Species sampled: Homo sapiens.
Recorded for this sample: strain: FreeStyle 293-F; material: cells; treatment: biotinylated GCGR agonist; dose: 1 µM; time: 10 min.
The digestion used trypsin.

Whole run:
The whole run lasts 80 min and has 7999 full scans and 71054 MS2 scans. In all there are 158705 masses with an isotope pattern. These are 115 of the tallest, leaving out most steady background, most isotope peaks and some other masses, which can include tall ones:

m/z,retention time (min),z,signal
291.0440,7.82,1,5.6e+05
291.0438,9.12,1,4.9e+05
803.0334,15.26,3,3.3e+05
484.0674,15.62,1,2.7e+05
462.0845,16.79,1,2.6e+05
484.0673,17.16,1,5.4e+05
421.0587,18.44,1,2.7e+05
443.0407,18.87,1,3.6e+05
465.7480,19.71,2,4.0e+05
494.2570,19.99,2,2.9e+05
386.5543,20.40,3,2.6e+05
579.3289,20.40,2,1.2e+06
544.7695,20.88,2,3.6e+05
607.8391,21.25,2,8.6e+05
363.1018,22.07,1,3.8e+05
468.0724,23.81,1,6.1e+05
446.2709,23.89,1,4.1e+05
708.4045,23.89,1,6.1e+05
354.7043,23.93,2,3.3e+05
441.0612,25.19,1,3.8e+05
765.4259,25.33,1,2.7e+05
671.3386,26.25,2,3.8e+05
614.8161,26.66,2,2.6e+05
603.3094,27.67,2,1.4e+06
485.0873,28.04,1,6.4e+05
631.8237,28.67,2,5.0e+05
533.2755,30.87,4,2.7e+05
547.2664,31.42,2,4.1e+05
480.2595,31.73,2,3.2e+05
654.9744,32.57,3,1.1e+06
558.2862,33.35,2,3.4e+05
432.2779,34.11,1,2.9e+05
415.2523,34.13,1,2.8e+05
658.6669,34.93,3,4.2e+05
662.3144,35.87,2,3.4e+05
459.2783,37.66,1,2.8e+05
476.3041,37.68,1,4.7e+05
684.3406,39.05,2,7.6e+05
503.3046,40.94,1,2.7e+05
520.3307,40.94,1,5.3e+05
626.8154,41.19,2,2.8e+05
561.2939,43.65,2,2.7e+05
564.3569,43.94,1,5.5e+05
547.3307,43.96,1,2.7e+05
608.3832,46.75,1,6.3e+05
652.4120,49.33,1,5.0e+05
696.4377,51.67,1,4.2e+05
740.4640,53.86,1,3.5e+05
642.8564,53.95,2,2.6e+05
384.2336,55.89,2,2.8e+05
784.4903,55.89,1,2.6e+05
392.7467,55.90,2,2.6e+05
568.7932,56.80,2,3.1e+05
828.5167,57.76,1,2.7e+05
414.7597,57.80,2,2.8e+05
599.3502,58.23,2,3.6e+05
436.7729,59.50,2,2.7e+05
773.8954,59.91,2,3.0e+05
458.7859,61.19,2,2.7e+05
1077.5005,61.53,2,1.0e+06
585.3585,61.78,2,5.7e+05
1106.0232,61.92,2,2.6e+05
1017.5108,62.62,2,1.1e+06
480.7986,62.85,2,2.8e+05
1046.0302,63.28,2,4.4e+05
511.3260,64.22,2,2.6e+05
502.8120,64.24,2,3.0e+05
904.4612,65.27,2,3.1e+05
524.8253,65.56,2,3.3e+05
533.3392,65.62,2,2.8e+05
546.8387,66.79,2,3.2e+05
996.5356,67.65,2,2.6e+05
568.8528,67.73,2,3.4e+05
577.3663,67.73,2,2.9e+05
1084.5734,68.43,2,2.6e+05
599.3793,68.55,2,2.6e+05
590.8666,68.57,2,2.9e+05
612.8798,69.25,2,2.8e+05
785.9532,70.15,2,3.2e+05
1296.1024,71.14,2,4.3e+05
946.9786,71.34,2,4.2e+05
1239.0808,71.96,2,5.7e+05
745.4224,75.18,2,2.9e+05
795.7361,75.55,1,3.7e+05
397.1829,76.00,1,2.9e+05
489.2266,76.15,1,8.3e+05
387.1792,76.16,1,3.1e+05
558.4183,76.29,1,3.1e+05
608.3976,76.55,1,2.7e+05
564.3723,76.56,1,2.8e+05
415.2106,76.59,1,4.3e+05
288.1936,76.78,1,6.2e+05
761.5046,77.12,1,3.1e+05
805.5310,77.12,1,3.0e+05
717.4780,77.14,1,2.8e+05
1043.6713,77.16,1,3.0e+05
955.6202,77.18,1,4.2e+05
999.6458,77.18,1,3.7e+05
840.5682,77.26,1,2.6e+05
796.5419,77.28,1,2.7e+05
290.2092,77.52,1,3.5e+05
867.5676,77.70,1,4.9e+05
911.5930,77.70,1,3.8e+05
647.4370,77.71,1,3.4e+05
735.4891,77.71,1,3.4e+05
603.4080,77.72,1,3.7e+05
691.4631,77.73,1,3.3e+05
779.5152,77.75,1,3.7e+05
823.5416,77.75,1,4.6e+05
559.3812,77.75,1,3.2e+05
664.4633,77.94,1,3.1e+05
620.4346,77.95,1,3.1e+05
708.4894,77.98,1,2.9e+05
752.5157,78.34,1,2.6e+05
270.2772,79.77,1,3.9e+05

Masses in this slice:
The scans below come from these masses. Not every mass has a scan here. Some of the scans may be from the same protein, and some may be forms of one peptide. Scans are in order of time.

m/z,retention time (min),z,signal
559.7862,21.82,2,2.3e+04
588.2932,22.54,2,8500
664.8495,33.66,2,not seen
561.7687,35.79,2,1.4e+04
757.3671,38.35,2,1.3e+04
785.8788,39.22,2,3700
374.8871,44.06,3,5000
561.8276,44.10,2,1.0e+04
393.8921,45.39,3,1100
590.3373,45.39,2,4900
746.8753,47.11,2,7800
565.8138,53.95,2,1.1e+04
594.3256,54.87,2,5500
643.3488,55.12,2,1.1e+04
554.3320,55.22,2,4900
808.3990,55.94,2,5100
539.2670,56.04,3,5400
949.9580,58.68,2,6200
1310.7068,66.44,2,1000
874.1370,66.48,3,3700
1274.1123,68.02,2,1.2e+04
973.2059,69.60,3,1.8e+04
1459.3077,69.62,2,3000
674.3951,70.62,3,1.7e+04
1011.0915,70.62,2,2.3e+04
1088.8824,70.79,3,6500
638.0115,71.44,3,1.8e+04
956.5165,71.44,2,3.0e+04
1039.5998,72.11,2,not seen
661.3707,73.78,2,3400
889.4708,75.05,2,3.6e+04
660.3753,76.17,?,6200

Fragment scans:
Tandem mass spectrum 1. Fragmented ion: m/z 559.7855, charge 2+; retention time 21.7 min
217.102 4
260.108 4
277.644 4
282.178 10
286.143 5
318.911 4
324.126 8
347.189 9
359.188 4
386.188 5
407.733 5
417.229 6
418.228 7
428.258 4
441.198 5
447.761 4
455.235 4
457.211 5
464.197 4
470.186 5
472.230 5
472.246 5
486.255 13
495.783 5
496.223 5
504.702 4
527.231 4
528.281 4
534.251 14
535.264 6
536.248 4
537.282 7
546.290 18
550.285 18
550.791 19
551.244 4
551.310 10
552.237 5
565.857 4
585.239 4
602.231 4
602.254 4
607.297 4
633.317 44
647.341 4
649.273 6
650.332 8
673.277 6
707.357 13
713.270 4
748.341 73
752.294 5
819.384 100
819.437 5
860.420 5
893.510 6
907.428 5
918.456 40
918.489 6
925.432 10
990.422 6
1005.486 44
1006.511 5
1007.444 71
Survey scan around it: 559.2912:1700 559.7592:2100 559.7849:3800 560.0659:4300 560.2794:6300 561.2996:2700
First choice: LSVADSQAEAK
Conf.: 99%
Other possibilities: nothing close
Protein: Stalled ribosome sensor GCN1 (GCN1, Q92616)
Peak labels: 819.38 [y_8], 748.34 [y_7], 633.32 [y_6], 1005.49 [y_10], 918.46 [y_9], 550.79 [parent-H2O(2+)], 546.29 [y_5], 486.26 [b_5], 282.18 [b_3-H2O], 347.19 [y_3], 418.23 [y_4], 528.28 [y_5-H2O]

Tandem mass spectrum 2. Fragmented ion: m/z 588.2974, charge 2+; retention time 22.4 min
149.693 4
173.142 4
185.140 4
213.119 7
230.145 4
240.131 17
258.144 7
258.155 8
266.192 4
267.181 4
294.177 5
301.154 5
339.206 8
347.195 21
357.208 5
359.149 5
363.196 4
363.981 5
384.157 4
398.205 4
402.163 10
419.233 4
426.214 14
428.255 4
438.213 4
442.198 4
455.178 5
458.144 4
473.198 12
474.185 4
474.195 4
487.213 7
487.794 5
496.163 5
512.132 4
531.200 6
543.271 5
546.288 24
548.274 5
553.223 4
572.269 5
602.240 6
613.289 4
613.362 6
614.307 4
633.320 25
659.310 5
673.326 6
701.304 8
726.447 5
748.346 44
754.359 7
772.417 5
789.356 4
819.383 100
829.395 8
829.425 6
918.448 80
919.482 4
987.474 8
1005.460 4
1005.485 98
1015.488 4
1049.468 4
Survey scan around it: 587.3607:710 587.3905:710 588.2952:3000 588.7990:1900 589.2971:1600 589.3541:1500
Against scan 1, this peptide measures about 57.02 Da heavier. The peaks in common include scan 1's y_3, y_5, y_6, y_7, y_8, y_9 and y_10. Shifted by that mass: scan 1's b_5 to 543.27.
First choice: (cam)-LSVADSQAEAK
Conf.: 85%
Other possibilities: something else, probability 15%
Protein: Stalled ribosome sensor GCN1 (GCN1, Q92616)
Peak labels: 819.38 [y_8], 1005.49 [y_10], 918.45 [y_9], 748.35 [y_7], 633.32 [y_6], 546.29 [y_5], 347.20 [y_3], 240.13 [b_2-H2O], 402.16 [int. ADSQ], 339.21 [b_3-H2O], 987.47 [y_10-H2O], 829.40 [b_8], 258.14 [b_2], 357.21 [b_3], 543.27 [b_5], 428.26 [b_4]

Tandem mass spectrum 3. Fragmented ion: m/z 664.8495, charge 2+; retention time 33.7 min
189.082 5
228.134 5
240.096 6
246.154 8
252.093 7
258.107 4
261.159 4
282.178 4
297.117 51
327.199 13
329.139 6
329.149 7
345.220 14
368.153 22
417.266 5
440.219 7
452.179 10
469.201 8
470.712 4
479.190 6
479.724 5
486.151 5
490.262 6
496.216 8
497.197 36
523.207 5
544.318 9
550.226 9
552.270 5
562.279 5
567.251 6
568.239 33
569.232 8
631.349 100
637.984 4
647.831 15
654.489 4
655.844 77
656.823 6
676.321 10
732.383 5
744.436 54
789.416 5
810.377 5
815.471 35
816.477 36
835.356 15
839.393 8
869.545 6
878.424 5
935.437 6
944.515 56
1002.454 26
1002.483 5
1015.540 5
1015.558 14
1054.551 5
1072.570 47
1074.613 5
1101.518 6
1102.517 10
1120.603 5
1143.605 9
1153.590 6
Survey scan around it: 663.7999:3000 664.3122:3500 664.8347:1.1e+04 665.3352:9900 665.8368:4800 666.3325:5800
First choice: unassigned

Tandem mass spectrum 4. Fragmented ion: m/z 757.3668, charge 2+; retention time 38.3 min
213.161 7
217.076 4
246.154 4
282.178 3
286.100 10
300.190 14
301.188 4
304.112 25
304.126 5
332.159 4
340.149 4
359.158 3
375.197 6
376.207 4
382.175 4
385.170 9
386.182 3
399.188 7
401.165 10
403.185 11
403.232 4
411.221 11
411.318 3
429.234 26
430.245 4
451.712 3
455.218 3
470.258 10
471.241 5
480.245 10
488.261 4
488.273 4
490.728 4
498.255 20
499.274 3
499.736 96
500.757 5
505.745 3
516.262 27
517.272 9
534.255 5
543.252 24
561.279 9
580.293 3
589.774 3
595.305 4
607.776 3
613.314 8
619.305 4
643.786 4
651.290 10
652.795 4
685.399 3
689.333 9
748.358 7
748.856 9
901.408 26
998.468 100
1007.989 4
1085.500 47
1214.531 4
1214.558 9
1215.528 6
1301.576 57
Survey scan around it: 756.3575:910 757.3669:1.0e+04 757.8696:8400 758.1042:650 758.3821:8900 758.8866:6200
First choice: VISESPPDQWEAR
Conf.: 99%
Other possibilities: nothing close
Protein: Stalled ribosome sensor GCN1 (GCN1, Q92616)
Peak labels: 998.47 [y_8], 499.74 [y_8(2+)], 1301.58 [y_11], 1085.50 [y_9], 516.26 [b_5], 429.23 [b_4], 901.41 [y_7], 304.11 [int. SES], 543.25 [y_9(2+)], 498.26 [b_5-H2O], 300.19 [b_3], 411.22 [b_4-H2O], 401.17 [int. SESP], 651.29 [y_11(2+)], 286.10 [int. SES-H2O], 689.33 [y_5], 561.28 [y_4], 748.86 [parent-NH3(2+)], 613.31 [b_6], 748.36 [parent-H2O(2+)], 213.16 [b_2], 375.20 [y_3], 534.26 [y_9-H2O(2+)], 490.73 [y_8-H2O(2+)], 246.15 [y_2], 1214.53 [y_10], 595.31 [b_6-H2O], 607.78 [y_10(2+)], 282.18 [b_3-H2O]

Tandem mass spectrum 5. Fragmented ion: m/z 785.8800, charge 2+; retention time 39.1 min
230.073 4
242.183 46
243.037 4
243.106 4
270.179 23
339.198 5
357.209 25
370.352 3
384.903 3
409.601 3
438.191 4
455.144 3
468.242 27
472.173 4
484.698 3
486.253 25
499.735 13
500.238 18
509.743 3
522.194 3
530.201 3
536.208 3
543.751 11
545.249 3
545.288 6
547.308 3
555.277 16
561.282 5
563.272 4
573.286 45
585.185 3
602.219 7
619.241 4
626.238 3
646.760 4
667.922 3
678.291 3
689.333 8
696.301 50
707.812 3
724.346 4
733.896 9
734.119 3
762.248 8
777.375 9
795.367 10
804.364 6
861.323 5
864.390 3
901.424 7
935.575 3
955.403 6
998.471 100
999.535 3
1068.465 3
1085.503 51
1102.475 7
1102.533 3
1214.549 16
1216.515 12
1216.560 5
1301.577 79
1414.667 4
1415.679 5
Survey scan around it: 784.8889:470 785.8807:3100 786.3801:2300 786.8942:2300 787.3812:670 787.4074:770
Relative to scan 4, this peptide measures about 57.03 Da heavier. Shared peaks include scan 4's y_4, y_5, y_7, y_8, y_8(2+), y_9, y_10 and y_11. Shifted by that mass: that scan's b_2 to 270.18, b_3 to 357.21, b_4 to 486.25, b_5 to 573.29.
First choice: (cam)-VISESPPDQWEAR
Conf.: 85%
Other possibilities: something else, probability 15%
Protein: Stalled ribosome sensor GCN1 (GCN1, Q92616)
Peak labels: 998.47 [y_8], 1301.58 [y_11], 1085.50 [y_9], 242.18 [a_2], 573.29 [b_5], 468.24 [b_4-H2O], 486.25 [b_4], 357.21 [b_3], 270.18 [b_2], 555.28 [b_5-H2O], 1214.55 [y_10], 499.74 [y_8(2+)], 777.38 [parent-NH3(2+)], 689.33 [y_5], 901.42 [y_7], 804.36 [y_6], 339.20 [b_3-H2O], 561.28 [y_4], 1415.68 [y_12 iso1], 1414.67 [y_12], 1068.47 [y_9-NH3]

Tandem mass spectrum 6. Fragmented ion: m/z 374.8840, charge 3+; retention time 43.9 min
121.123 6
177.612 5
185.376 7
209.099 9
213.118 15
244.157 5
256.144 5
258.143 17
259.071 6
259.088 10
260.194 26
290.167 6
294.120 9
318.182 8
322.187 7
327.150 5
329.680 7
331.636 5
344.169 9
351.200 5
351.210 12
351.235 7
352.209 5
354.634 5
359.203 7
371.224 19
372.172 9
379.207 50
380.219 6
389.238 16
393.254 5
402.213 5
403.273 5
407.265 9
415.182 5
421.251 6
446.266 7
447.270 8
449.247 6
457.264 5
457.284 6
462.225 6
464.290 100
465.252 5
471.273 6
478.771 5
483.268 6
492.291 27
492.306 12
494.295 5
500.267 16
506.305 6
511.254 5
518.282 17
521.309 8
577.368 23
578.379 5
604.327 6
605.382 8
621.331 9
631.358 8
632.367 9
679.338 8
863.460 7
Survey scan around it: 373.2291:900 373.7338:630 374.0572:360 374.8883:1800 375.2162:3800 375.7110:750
First choice: LAHGLLEELK
Conf.: 90%
Other possibilities: nothing close
Protein: Stalled ribosome sensor GCN1 (GCN1, Q92616)
Peak labels: 379.21 [b_4], 492.29 [b_5], 260.19 [y_2], 371.22 [y_3-H2O], 518.28 [y_4], 389.24 [y_3], 500.27 [y_4-H2O], 351.21 [a_4], 605.38 [b_6], 631.36 [y_5], 322.19 [b_3], 863.46 [b_8], 421.25 [int. HGLL]

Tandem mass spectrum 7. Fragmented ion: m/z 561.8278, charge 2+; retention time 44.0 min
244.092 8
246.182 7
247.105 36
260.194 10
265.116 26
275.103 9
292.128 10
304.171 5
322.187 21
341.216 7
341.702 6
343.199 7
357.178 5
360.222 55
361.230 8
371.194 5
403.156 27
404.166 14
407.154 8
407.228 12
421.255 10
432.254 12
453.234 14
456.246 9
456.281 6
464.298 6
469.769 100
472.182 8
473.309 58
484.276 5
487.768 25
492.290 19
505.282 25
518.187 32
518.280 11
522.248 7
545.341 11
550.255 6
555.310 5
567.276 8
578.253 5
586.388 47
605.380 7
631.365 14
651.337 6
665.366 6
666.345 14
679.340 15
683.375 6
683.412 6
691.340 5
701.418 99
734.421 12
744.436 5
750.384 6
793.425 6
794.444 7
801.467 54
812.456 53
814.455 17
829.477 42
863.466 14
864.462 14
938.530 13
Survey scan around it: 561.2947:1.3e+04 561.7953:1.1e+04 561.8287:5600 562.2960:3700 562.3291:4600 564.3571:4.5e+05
Same neutral mass as scan 6, in a different charge state and at about the same time. Recurring here: scan 6's b_3, b_5, b_6, b_8, y_2, y_4 and y_5.
First choice: LAHGLLEELK
Conf.: 99%
Other possibilities: nothing close
Protein: Stalled ribosome sensor GCN1 (GCN1, Q92616)
Peak labels: 469.77 [y_8(2+)], 801.47 [y_7], 505.28 [y_9(2+)], 322.19 [b_3], 492.29 [b_5], 631.37 [y_5], 863.47 [b_8], 938.53 [y_8], 734.42 [b_7], 518.28 [y_4], 421.26 [int. HGLL], 260.19 [y_2], 605.38 [b_6], 464.30 [a_5], 744.44 [y_6], 304.17 [b_3-H2O]
Further peaks fit a co-eluting peptide: EYQDLLNVK/2 at m/z 561.29, with 246.18 [y_2], 360.22 [y_3], 473.31 [y_4], 586.39 [y_5], 701.42 [y_6], 829.48 [y_7]

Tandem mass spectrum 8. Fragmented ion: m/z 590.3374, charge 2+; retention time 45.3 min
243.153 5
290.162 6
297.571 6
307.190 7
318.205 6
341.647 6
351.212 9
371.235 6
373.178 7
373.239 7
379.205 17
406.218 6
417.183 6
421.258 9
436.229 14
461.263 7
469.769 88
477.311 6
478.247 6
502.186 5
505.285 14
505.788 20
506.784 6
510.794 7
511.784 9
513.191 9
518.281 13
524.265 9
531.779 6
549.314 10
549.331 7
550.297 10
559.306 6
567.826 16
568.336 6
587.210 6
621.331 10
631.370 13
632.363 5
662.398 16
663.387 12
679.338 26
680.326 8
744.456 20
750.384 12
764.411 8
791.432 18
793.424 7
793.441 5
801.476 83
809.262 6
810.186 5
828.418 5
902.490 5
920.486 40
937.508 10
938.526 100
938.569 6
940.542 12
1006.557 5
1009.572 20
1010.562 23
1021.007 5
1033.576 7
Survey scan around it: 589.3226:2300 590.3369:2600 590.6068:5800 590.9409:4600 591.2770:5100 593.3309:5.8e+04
Against scan 7, the neutral mass is about 57.02 Da heavier. Shared peaks include scan 7's y_4, y_5, y_7, y_8, y_8(2+) and y_9(2+). Moved by the same mass: that scan's b_3 to 379.21, b_5 to 549.31, b_6 to 662.40, b_7 to 791.43, b_8 to 920.49.
First choice: (cam)-LAHGLLEELK
Conf.: 85%
Other possibilities: something else, probability 15%
Protein: Stalled ribosome sensor GCN1 (GCN1, Q92616)
Peak labels: 938.53 [y_8], 469.77 [y_8(2+)], 801.48 [y_7], 920.49 [b_8], 1009.57 [y_9], 744.46 [y_6], 791.43 [b_7], 379.21 [b_3], 662.40 [b_6], 505.29 [y_9(2+)], 436.23 [b_4], 518.28 [y_4], 631.37 [y_5], 549.31 [b_5], 421.26 [int. HGLL], 351.21 [a_3], 461.26 [y_8-NH3(2+)], 1033.58 [b_9], 371.24 [y_3-H2O], 902.49 [b_8-H2O]

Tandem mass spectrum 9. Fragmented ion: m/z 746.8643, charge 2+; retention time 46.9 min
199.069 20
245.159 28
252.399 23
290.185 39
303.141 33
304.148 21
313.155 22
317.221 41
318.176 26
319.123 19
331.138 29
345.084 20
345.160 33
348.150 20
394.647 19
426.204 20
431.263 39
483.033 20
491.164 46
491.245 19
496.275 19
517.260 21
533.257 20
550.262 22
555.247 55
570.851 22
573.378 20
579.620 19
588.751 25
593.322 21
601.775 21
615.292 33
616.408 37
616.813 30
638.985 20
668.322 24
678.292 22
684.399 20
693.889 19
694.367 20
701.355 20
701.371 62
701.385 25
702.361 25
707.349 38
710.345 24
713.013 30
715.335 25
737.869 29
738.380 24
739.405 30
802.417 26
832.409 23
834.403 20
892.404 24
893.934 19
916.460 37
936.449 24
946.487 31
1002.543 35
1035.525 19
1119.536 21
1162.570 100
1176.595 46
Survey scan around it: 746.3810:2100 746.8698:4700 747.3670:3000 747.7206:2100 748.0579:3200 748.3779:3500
First choice: not identified

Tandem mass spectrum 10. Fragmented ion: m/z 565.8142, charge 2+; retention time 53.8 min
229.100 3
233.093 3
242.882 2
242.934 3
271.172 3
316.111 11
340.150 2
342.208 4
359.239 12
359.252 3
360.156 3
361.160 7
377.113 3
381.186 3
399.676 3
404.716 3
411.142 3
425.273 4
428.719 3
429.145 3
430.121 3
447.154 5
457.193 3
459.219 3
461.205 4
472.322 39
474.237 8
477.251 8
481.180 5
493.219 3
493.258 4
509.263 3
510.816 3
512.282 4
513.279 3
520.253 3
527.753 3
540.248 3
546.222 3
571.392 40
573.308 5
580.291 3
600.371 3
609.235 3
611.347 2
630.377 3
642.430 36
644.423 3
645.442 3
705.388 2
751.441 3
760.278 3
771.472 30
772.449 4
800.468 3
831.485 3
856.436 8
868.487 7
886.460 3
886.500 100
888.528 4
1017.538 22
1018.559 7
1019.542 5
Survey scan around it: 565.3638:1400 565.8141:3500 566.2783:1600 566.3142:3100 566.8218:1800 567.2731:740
First choice: LMDEAVLALR
Conf.: 99%
Other possibilities: nothing close
Protein: Stalled ribosome sensor GCN1 (GCN1, Q92616)
Peak labels: 886.50 [y_8], 571.39 [y_5], 472.32 [y_4], 642.43 [y_6], 771.47 [y_7], 1017.54 [y_9], 359.24 [y_3], 316.11 [int. DEA], 868.49 [y_8-H2O], 447.15 [int. MDEA], 342.21 [y_3-NH3], 360.16 [b_3], 271.17 [y_2-NH3]

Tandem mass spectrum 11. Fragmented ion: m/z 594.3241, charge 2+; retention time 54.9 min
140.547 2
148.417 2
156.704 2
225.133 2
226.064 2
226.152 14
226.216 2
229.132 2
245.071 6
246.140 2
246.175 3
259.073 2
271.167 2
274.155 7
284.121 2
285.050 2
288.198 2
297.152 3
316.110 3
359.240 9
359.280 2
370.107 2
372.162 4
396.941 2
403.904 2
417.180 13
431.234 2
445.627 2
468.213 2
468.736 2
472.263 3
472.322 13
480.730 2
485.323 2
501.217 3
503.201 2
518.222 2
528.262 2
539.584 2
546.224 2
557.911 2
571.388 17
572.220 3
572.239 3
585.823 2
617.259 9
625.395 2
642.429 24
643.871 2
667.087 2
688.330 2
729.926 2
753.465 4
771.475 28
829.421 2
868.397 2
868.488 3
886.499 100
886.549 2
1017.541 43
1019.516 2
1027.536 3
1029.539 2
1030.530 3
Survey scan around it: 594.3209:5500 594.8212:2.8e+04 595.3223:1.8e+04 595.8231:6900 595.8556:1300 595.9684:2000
Compared with scan 10, the neutral mass is about 57.02 Da heavier. Recurring here: scan 10's y_3, y_4, y_5, y_6, y_7, y_8 and y_9. Shifted by that mass: that scan's b_3 to 417.18.
First choice: (cam)-LMDEAVLALR
Conf.: 85%
Other possibilities: something else, probability 15%
Protein: Stalled ribosome sensor GCN1 (GCN1, Q92616)
Peak labels: 886.50 [y_8], 1017.54 [y_9], 771.48 [y_7], 642.43 [y_6], 571.39 [y_5], 472.32 [y_4], 417.18 [b_3], 359.24 [y_3], 617.26 [b_5], 274.16 [a_2], 753.47 [y_7-H2O], 868.49 [y_8-H2O], 546.22 [b_4], 625.40 [y_6-NH3], 288.20 [y_2], 829.42 [b_7]

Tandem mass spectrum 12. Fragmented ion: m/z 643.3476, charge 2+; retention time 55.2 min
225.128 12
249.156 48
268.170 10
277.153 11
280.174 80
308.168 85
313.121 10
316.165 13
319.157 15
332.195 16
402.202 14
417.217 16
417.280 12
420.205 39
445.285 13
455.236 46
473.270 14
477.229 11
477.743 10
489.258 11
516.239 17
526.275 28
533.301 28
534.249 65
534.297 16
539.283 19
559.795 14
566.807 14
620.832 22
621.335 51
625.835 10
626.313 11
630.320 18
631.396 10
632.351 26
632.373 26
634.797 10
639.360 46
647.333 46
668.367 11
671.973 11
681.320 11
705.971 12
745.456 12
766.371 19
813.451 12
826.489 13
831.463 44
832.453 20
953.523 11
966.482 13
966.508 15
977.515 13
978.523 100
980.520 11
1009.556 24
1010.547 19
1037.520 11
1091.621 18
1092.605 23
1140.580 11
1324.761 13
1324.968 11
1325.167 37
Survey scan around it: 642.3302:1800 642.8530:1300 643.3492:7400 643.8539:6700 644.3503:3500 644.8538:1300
First choice: (cam)-HLFAILGGSEGK
Conf.: 65%
Other possibilities: H(cam)LFAILGGSEGK, probability 20%
The peaks do not settle the modification site.
Protein: Stalled ribosome sensor GCN1 (GCN1, Q92616)
Peak labels (top candidate): 978.52 [y_10], 308.17 [b_2], 280.17 [a_2], 534.25 [y_6], 455.24 [b_3], 639.36 [b_5], 647.33 [y_7], 831.46 [y_9], 420.21 [y_4], 526.28 [b_4], 1091.62 [y_11], 630.32 [y_7-NH3], 516.24 [y_6-H2O], 332.20 [int. LFA], 402.20 [y_4-H2O], 813.45 [y_9-H2O], 953.52 [b_9], 477.23 [y_5]

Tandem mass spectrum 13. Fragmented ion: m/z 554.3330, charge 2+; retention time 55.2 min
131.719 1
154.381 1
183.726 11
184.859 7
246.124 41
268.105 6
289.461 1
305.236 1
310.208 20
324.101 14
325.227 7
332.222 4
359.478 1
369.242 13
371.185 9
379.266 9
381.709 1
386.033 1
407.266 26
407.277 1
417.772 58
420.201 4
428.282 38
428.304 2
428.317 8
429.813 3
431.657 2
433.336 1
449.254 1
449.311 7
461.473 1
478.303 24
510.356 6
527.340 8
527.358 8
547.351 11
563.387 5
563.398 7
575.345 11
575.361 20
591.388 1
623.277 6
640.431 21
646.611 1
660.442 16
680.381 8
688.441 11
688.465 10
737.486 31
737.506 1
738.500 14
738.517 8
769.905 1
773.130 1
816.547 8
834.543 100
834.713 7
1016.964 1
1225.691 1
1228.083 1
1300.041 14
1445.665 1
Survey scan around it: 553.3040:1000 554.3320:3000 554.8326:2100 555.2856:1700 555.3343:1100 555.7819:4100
First choice: C(cam)LPPLVPAIK
Conf.: 99%
Other possibilities: nothing close
Protein: Stalled ribosome sensor GCN1 (GCN1, Q92616)
Peak labels: 834.54 [y_8], 417.77 [y_8(2+)], 246.12 [a_2], 428.28 [y_4], 737.49 [y_7], 640.43 [y_6], 310.21 [int. PLV], 369.24 [y_7(2+)], 680.38 [b_6], 527.36 [y_5]

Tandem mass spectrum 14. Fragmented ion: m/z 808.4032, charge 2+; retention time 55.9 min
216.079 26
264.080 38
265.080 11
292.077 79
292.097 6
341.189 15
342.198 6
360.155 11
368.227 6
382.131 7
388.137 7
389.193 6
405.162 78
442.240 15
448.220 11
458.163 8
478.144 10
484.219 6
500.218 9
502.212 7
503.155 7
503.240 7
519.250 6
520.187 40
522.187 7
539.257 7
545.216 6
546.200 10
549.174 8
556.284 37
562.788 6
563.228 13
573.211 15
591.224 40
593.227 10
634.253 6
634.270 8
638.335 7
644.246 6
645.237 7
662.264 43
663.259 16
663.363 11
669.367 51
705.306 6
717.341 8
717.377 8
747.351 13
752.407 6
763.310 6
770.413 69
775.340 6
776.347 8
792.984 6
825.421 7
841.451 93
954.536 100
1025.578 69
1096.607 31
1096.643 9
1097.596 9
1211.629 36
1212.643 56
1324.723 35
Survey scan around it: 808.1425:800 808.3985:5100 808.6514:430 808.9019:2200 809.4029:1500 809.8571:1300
First choice: C(cam)MLDAALATLNTHGK
Conf.: 99%
Other possibilities: nothing close
Protein: Stalled ribosome sensor GCN1 (GCN1, Q92616)
Peak labels: 954.54 [y_9], 841.45 [y_8], 292.08 [b_2], 405.16 [b_3], 1025.58 [y_10], 770.41 [y_7], 669.37 [y_6], 662.26 [b_6], 591.22 [b_5], 520.19 [b_4], 264.08 [a_2], 556.28 [y_5], 1211.63 [y_12], 1324.72 [y_13], 1096.61 [y_11], 341.19 [y_3], 442.24 [y_4], 573.21 [b_5-H2O], 747.35 [a_7], 563.23 [a_5], 360.16 [int. MLD], 634.27 [a_6], 539.26 [y_5-NH3], 775.34 [b_7], 644.25 [b_6-H2O], 752.41 [y_7-H2O]

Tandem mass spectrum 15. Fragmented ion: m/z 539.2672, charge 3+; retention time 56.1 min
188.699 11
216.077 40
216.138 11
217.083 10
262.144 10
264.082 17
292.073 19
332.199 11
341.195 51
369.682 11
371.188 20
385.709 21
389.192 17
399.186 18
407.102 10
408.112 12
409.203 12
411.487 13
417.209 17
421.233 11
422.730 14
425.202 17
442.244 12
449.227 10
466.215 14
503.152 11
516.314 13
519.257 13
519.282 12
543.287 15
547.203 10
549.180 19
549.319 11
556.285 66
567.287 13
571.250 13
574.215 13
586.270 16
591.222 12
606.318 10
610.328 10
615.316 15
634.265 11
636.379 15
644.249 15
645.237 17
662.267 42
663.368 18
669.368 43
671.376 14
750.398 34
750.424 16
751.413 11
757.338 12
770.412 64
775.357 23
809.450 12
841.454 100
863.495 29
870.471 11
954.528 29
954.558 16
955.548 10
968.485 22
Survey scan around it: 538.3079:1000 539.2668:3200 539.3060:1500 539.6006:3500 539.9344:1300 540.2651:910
The same neutral mass as scan 14, in a different charge state and at about the same time. Recurring here: that scan's b_7, y_3, y_4, y_5, y_6, y_7, y_8 and y_9.
First choice: C(cam)MLDAALATLNTHGK
Conf.: 99%
Other possibilities: nothing close
Protein: Stalled ribosome sensor GCN1 (GCN1, Q92616)
Peak labels: 841.45 [y_8], 556.29 [y_5], 770.41 [y_7], 341.20 [y_3], 669.37 [y_6], 662.27 [b_6], 954.53 [y_9], 775.36 [b_7], 385.71 [y_7(2+)], 292.07 [b_2], 264.08 [a_2], 644.25 [b_6-H2O], 591.22 [b_5], 442.24 [y_4], 757.34 [b_7-H2O], 634.27 [a_6], 421.23 [y_8(2+)], 606.32 [y_12(2+)]

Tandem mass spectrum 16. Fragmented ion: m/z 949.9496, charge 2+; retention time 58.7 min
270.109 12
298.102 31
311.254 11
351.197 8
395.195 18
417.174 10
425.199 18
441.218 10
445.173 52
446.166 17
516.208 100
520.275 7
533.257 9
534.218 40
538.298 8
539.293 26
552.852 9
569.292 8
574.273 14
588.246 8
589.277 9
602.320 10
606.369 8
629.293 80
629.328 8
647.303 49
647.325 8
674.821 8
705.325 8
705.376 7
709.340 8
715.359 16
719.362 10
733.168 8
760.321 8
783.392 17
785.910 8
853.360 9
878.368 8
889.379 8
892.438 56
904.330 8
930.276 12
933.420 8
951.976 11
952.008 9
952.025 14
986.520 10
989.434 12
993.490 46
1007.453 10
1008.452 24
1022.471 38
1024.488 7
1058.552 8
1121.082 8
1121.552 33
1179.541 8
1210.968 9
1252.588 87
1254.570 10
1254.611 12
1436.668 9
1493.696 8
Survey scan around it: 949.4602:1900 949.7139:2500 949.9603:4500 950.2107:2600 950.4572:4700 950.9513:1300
First choice: (cam)-EEFAIMQTPAGELYDK
Conf.: 20%
Other possibilities: EE(cam)FAIMQTPAGELYDK, probability 10%; E(cam)EFAIMQTPAGELYDK, probability 10%; something else, probability 60%
The peaks do not settle the modification site.
Protein: Stalled ribosome sensor GCN1 (GCN1, Q92616), if the peptide is right
Peak labels (top candidate): 516.21 [b_4-H2O], 1252.59 [y_11], 629.29 [b_5-H2O], 892.44 [y_8], 445.17 [b_3-H2O], 647.30 [b_5], 993.49 [y_9], 534.22 [b_4], 1121.55 [y_10], 298.10 [b_2-H2O], 425.20 [y_3], 783.39 [y_14-H2O(2+)], 989.43 [b_8-H2O], 1007.45 [b_8], 538.30 [y_4], 674.82 [y_12-NH3(2+)], 760.32 [b_6-H2O], 889.38 [b_7-NH3], 520.28 [y_4-H2O]

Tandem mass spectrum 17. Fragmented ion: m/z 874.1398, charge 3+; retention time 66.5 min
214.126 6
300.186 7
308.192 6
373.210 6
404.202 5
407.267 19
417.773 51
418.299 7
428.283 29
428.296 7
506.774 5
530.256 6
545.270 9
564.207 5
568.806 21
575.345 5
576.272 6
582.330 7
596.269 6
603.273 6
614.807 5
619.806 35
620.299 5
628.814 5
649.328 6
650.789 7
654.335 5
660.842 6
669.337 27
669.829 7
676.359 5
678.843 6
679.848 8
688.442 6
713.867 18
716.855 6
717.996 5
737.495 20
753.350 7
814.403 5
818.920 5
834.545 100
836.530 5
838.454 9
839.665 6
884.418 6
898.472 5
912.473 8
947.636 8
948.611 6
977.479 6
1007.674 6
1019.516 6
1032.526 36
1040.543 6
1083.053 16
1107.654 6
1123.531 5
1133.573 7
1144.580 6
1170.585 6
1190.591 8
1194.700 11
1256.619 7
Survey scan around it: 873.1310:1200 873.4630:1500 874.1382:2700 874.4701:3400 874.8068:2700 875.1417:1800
Against scan 13, this peptide measures about 1512.75 Da heavier. Shared peaks include that scan's y_4, y_7, y_8 and y_8(2+).
First choice: ALSTPSQQVQESVASC(cam)LPPLVPAIK
Conf.: 90%
Other possibilities: nothing close
Protein: Stalled ribosome sensor GCN1 (GCN1, Q92616)
Peak labels: 834.55 [y_8], 417.77 [y_8(2+)], 428.28 [y_4], 737.50 [y_7], 407.27 [int. PPLV], 1194.70 [y_11], 947.64 [y_9], 912.47 [b_9], 1256.62 [b_12], 1107.65 [y_10], 1040.54 [b_10], 373.21 [b_4]

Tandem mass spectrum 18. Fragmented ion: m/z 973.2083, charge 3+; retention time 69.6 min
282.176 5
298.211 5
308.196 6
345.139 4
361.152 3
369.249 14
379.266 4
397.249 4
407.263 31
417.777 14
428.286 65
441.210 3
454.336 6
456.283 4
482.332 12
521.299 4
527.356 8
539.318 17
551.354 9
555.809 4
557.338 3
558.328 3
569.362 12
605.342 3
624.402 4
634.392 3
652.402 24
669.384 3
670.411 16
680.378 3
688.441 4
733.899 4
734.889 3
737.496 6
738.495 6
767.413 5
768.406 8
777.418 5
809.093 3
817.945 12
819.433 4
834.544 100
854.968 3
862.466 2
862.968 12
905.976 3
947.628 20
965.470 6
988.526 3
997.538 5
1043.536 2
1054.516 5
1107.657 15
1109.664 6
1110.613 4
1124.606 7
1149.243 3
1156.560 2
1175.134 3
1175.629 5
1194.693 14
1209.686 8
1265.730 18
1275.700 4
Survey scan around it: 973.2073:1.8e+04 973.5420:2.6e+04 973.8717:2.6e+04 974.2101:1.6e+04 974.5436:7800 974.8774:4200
Against scan 17, the neutral mass is about 297.21 Da heavier. Shared peaks include scan 17's y_4, y_7, y_8, y_8(2+), y_9, y_10 and y_11. Shifted by that mass: that scan's b_4 to 670.41 (b_7 here), b_9 to 1209.69 (b_12 here).
First choice: LIAALSTPSQQVQESVASC(cam)LPPLVPAIK
Conf.: 99%
Other possibilities: nothing close
Protein: Stalled ribosome sensor GCN1 (GCN1, Q92616)
Peak labels: 834.54 [y_8], 428.29 [y_4], 407.26 [int. PPLV], 652.40 [b_7-H2O], 947.63 [y_9], 1265.73 [y_12], 670.41 [b_7], 1107.66 [y_10], 369.25 [b_4], 417.78 [y_8(2+)], 1194.69 [y_11], 482.33 [b_5], 569.36 [b_6], 551.35 [b_6-H2O], 527.36 [y_5], 1209.69 [b_12], 1124.61 [y_21(2+)], 737.50 [y_7], 308.20 [int. LPP], 454.34 [a_5], 1175.63 [y_22(2+) iso1], 298.21 [b_3], 345.14 [int. QES], 1110.61 [b_11], 361.15 [int. SC(cam)L], 1175.13 [y_22(2+)], 441.21 [int. PSQQ], 854.97 [y_16(2+)]

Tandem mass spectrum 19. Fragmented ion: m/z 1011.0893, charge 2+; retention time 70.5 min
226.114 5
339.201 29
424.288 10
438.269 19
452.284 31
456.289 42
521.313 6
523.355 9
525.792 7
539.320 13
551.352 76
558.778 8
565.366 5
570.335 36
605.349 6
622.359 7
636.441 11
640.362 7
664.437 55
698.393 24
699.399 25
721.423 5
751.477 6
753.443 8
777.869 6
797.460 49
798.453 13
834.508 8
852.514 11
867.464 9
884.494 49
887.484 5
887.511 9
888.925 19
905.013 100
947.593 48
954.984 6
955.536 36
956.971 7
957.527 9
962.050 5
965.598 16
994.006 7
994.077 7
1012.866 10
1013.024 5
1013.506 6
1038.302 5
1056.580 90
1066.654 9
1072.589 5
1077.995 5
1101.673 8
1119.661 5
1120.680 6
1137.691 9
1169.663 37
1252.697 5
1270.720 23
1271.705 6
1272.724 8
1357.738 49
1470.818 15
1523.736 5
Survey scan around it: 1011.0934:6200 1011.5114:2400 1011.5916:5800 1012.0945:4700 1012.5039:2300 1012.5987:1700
First choice: VLPQLISTITASVQNPALR
Conf.: 99%
Other possibilities: nothing close
Protein: Stalled ribosome sensor GCN1 (GCN1, Q92616)
Peak labels: 905.01 [y_17(2+)], 1056.58 [y_10], 551.35 [b_5], 664.44 [b_6], 1357.74 [y_13], 797.46 [y_7], 884.49 [y_8], 947.59 [b_9-H2O], 456.29 [y_4], 1169.66 [y_11], 955.54 [y_9], 570.34 [y_5], 452.28 [int. LPQL], 339.20 [int. LPQ], 698.39 [y_6], 1270.72 [y_12], 438.27 [b_4], 965.60 [b_9], 1470.82 [y_14], 539.32 [int. PQLIS], 636.44 [a_6], 852.51 [b_8], 523.36 [a_5], 1137.69 [b_11], 867.46 [y_8-NH3], 1066.65 [b_10], 834.51 [b_8-H2O], 640.36 [int. PQLIST], 1120.68 [b_11-NH3], 751.48 [b_7], 1252.70 [y_12-H2O], 1119.66 [b_11-H2O]

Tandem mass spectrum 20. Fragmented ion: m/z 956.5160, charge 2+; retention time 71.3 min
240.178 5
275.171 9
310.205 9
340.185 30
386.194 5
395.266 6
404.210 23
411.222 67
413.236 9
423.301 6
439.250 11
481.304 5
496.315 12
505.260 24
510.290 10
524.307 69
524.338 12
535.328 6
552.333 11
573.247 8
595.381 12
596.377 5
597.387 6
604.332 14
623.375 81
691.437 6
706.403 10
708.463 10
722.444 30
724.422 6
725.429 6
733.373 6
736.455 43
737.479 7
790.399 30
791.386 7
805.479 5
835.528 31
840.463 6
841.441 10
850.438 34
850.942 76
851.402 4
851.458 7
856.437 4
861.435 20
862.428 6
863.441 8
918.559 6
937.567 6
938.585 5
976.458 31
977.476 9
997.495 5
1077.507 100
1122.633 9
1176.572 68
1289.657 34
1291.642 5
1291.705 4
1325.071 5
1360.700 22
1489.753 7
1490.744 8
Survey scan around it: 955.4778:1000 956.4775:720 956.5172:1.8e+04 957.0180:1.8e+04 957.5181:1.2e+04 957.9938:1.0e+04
First choice: VLPLEALVTDAGEVTEAGK
Conf.: 99%
Other possibilities: nothing close
Protein: Stalled ribosome sensor GCN1 (GCN1, Q92616)
Peak labels: 1077.51 [y_11], 623.38 [b_6], 524.31 [int. PLEAL], 1176.57 [y_12], 411.22 [int. PLEA], 736.46 [b_7], 850.44 [y_17(2+)], 1289.66 [y_13], 835.53 [b_8], 976.46 [y_10], 340.19 [int. PLE], 790.40 [y_8], 505.26 [y_5], 404.21 [y_4], 1360.70 [y_14], 861.44 [y_9], 604.33 [y_6], 595.38 [a_6], 552.33 [b_5], 841.44 [y_17-H2O(2+)], 708.46 [a_7], 413.24 [int. EALV], 275.17 [y_3], 1122.63 [b_11], 1490.74 [y_15 iso1], 1489.75 [y_15], 733.37 [y_7], 423.30 [b_4], 918.56 [b_9-H2O]

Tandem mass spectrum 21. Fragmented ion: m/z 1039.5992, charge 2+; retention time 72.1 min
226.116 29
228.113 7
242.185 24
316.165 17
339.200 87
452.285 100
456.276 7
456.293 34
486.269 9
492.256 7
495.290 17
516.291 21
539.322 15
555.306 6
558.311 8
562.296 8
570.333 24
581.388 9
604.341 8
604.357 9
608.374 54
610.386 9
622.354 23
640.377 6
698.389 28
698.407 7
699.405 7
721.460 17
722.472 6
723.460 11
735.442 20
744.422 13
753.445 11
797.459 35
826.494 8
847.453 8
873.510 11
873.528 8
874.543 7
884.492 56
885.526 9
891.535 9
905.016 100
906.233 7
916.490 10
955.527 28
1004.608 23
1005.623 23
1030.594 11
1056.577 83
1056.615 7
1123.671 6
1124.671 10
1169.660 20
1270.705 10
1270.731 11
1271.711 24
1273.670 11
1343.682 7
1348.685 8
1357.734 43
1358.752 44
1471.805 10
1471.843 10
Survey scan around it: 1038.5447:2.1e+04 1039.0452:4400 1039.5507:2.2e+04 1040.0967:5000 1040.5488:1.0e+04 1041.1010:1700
Compared with scan 19, the neutral mass is about 57.02 Da heavier. Recurring here: scan 19's y_7, y_8, y_9, y_10, y_11, y_12, y_13 and y_17(2+). Moved by the same mass: scan 19's b_4 to 495.29, b_5 to 608.37, b_6 to 721.46, b_10 to 1123.67.
First choice: (cam)-VLPQLISTITASVQNPALR
Conf.: 75%
Other possibilities: something else, probability 25%
Protein: Stalled ribosome sensor GCN1 (GCN1, Q92616), if the peptide is right
Peak labels: 905.02 [y_17(2+)], 452.29 [int. LPQL], 339.20 [int. LPQ], 1056.58 [y_10], 884.49 [y_8], 608.37 [b_5], 1357.73 [y_13], 797.46 [y_7], 456.29 [y_4], 226.12 [int. PQ], 698.39 [y_6], 955.53 [y_9], 242.19 [a_2], 570.33 [y_5], 1004.61 [b_9-H2O], 1169.66 [y_11], 721.46 [b_6], 495.29 [b_4], 1030.59 [parent-H2O(2+)], 1270.71 [y_12], 1123.67 [b_10]

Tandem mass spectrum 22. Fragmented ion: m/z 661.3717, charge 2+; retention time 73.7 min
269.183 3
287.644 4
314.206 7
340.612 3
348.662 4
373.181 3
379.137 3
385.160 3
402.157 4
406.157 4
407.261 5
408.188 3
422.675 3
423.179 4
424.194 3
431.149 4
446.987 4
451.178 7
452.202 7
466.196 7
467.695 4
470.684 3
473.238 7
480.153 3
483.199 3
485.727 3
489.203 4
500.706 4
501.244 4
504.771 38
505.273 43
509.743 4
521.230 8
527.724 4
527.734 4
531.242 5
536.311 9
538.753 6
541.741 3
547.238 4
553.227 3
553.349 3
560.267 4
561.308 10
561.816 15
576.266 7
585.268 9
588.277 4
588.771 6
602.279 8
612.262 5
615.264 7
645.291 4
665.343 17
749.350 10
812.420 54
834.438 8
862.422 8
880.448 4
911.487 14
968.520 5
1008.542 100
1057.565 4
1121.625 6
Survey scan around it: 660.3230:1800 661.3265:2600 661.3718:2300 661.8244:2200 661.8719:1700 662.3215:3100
First choice: SLLPVFEEFLK
Conf.: 99%
Other possibilities: nothing close
Protein: Stalled ribosome sensor GCN1 (GCN1, Q92616)
Peak labels: 1008.54 [y_8], 812.42 [y_6], 505.27 [y_8(2+) iso1], 504.77 [y_8(2+)], 665.34 [y_5], 911.49 [y_7], 561.31 [y_9(2+)], 749.35 [int. PVFEEF], 536.31 [y_4], 602.28 [int. PVFEE], 314.21 [b_3], 473.24 [int. PVFE], 1121.63 [y_9], 407.26 [y_3], 406.16 [int. FEE], 553.23 [int. FEEF]

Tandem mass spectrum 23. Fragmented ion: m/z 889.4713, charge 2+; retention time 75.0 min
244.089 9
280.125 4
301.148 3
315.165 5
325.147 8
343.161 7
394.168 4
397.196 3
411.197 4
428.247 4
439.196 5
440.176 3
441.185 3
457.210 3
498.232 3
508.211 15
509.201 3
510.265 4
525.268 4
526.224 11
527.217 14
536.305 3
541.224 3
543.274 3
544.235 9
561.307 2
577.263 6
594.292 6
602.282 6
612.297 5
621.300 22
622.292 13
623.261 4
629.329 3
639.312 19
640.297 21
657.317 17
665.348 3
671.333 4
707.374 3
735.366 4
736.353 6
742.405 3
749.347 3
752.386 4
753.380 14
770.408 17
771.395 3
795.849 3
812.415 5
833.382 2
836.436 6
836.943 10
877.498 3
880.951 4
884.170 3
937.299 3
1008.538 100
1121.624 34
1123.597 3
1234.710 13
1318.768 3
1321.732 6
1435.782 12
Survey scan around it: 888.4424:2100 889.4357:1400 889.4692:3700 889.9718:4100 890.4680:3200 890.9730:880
Compared with scan 22, this peptide measures about 456.20 Da heavier. Recurring here: scan 22's y_4, y_5, y_6, y_8, y_9 and y_9(2+). Moved by the same mass: that scan's b_3 to 770.41 (b_7 here).
First choice: ENVNSLLPVFEEFLK
Conf.: 99%
Other possibilities: nothing close
Protein: Stalled ribosome sensor GCN1 (GCN1, Q92616)
Peak labels: 1008.54 [y_8], 1121.62 [y_9], 640.30 [b_6-NH3], 639.31 [b_6-H2O], 770.41 [b_7], 657.32 [b_6], 753.38 [b_7-NH3], 527.22 [b_5-NH3], 1234.71 [y_10], 1435.78 [y_12], 526.22 [b_5-H2O], 244.09 [b_2], 544.24 [b_5], 325.15 [b_3-H2O], 343.16 [b_3], 602.28 [int. PVFEE], 1321.73 [y_11], 439.20 [b_4-H2O], 315.17 [a_3], 812.42 [y_6], 428.25 [int. NSLL], 880.95 [parent-NH3(2+)], 752.39 [b_7-H2O], 742.41 [a_7], 301.15 [int. VNS], 665.35 [y_5], 457.21 [b_4], 440.18 [b_4-NH3], 749.35 [int. PVFEEF], 536.31 [y_4], 561.31 [y_9(2+)]

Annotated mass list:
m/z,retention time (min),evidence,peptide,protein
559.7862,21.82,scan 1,LSVADSQAEAK,GCN1
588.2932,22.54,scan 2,(cam)-LSVADSQAEAK,GCN1
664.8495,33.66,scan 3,not assigned,-
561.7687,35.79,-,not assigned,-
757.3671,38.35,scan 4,VISESPPDQWEAR,GCN1
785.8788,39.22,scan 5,(cam)-VISESPPDQWEAR,GCN1
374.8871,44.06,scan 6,LAHGLLEELK,GCN1
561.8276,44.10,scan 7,LAHGLLEELK,GCN1
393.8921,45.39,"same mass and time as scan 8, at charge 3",(cam)-LAHGLLEELK,GCN1
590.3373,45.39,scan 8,(cam)-LAHGLLEELK,GCN1
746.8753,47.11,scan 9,not assigned,-
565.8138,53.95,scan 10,LMDEAVLALR,GCN1
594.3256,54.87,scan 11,(cam)-LMDEAVLALR,GCN1
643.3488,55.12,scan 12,(cam)-HLFAILGGSEGK (site uncertain),GCN1
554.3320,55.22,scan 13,C(cam)LPPLVPAIK,GCN1
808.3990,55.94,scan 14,C(cam)MLDAALATLNTHGK,GCN1
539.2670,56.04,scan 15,C(cam)MLDAALATLNTHGK,GCN1
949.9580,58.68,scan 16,(cam)-EEFAIMQTPAGELYDK (only a guess),"GCN1, if the peptide is right"
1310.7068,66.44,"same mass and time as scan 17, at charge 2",ALSTPSQQVQESVASC(cam)LPPLVPAIK,GCN1
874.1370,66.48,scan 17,ALSTPSQQVQESVASC(cam)LPPLVPAIK,GCN1
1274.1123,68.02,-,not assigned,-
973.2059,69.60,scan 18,LIAALSTPSQQVQESVASC(cam)LPPLVPAIK,GCN1
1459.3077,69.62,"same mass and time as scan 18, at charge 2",LIAALSTPSQQVQESVASC(cam)LPPLVPAIK,GCN1
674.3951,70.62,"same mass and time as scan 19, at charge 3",VLPQLISTITASVQNPALR,GCN1
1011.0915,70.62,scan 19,VLPQLISTITASVQNPALR,GCN1
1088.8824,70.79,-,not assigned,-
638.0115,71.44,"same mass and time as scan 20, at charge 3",VLPLEALVTDAGEVTEAGK,GCN1
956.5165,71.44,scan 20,VLPLEALVTDAGEVTEAGK,GCN1
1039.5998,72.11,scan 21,(cam)-VLPQLISTITASVQNPALR (uncertain),"GCN1, if the peptide is right"
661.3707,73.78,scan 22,SLLPVFEEFLK,GCN1
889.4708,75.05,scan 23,ENVNSLLPVFEEFLK,GCN1
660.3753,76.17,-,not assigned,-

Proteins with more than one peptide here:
- Scans 1, 2, 4, 5, 6, 7, 8, 10, 11, 12, 13, 14, 15, 17, 18, 19, 20, 22 and 23: 13 peptides of Stalled ribosome sensor GCN1 (GCN1, Q92616). These scans cover residues 314-323, 341-352, 499-509, 600-609, 617-635, 738-756, 1222-1234, 1275-1304 and 1344-1371 of its 2671 residues. Scans 16 and 21 may belong here too.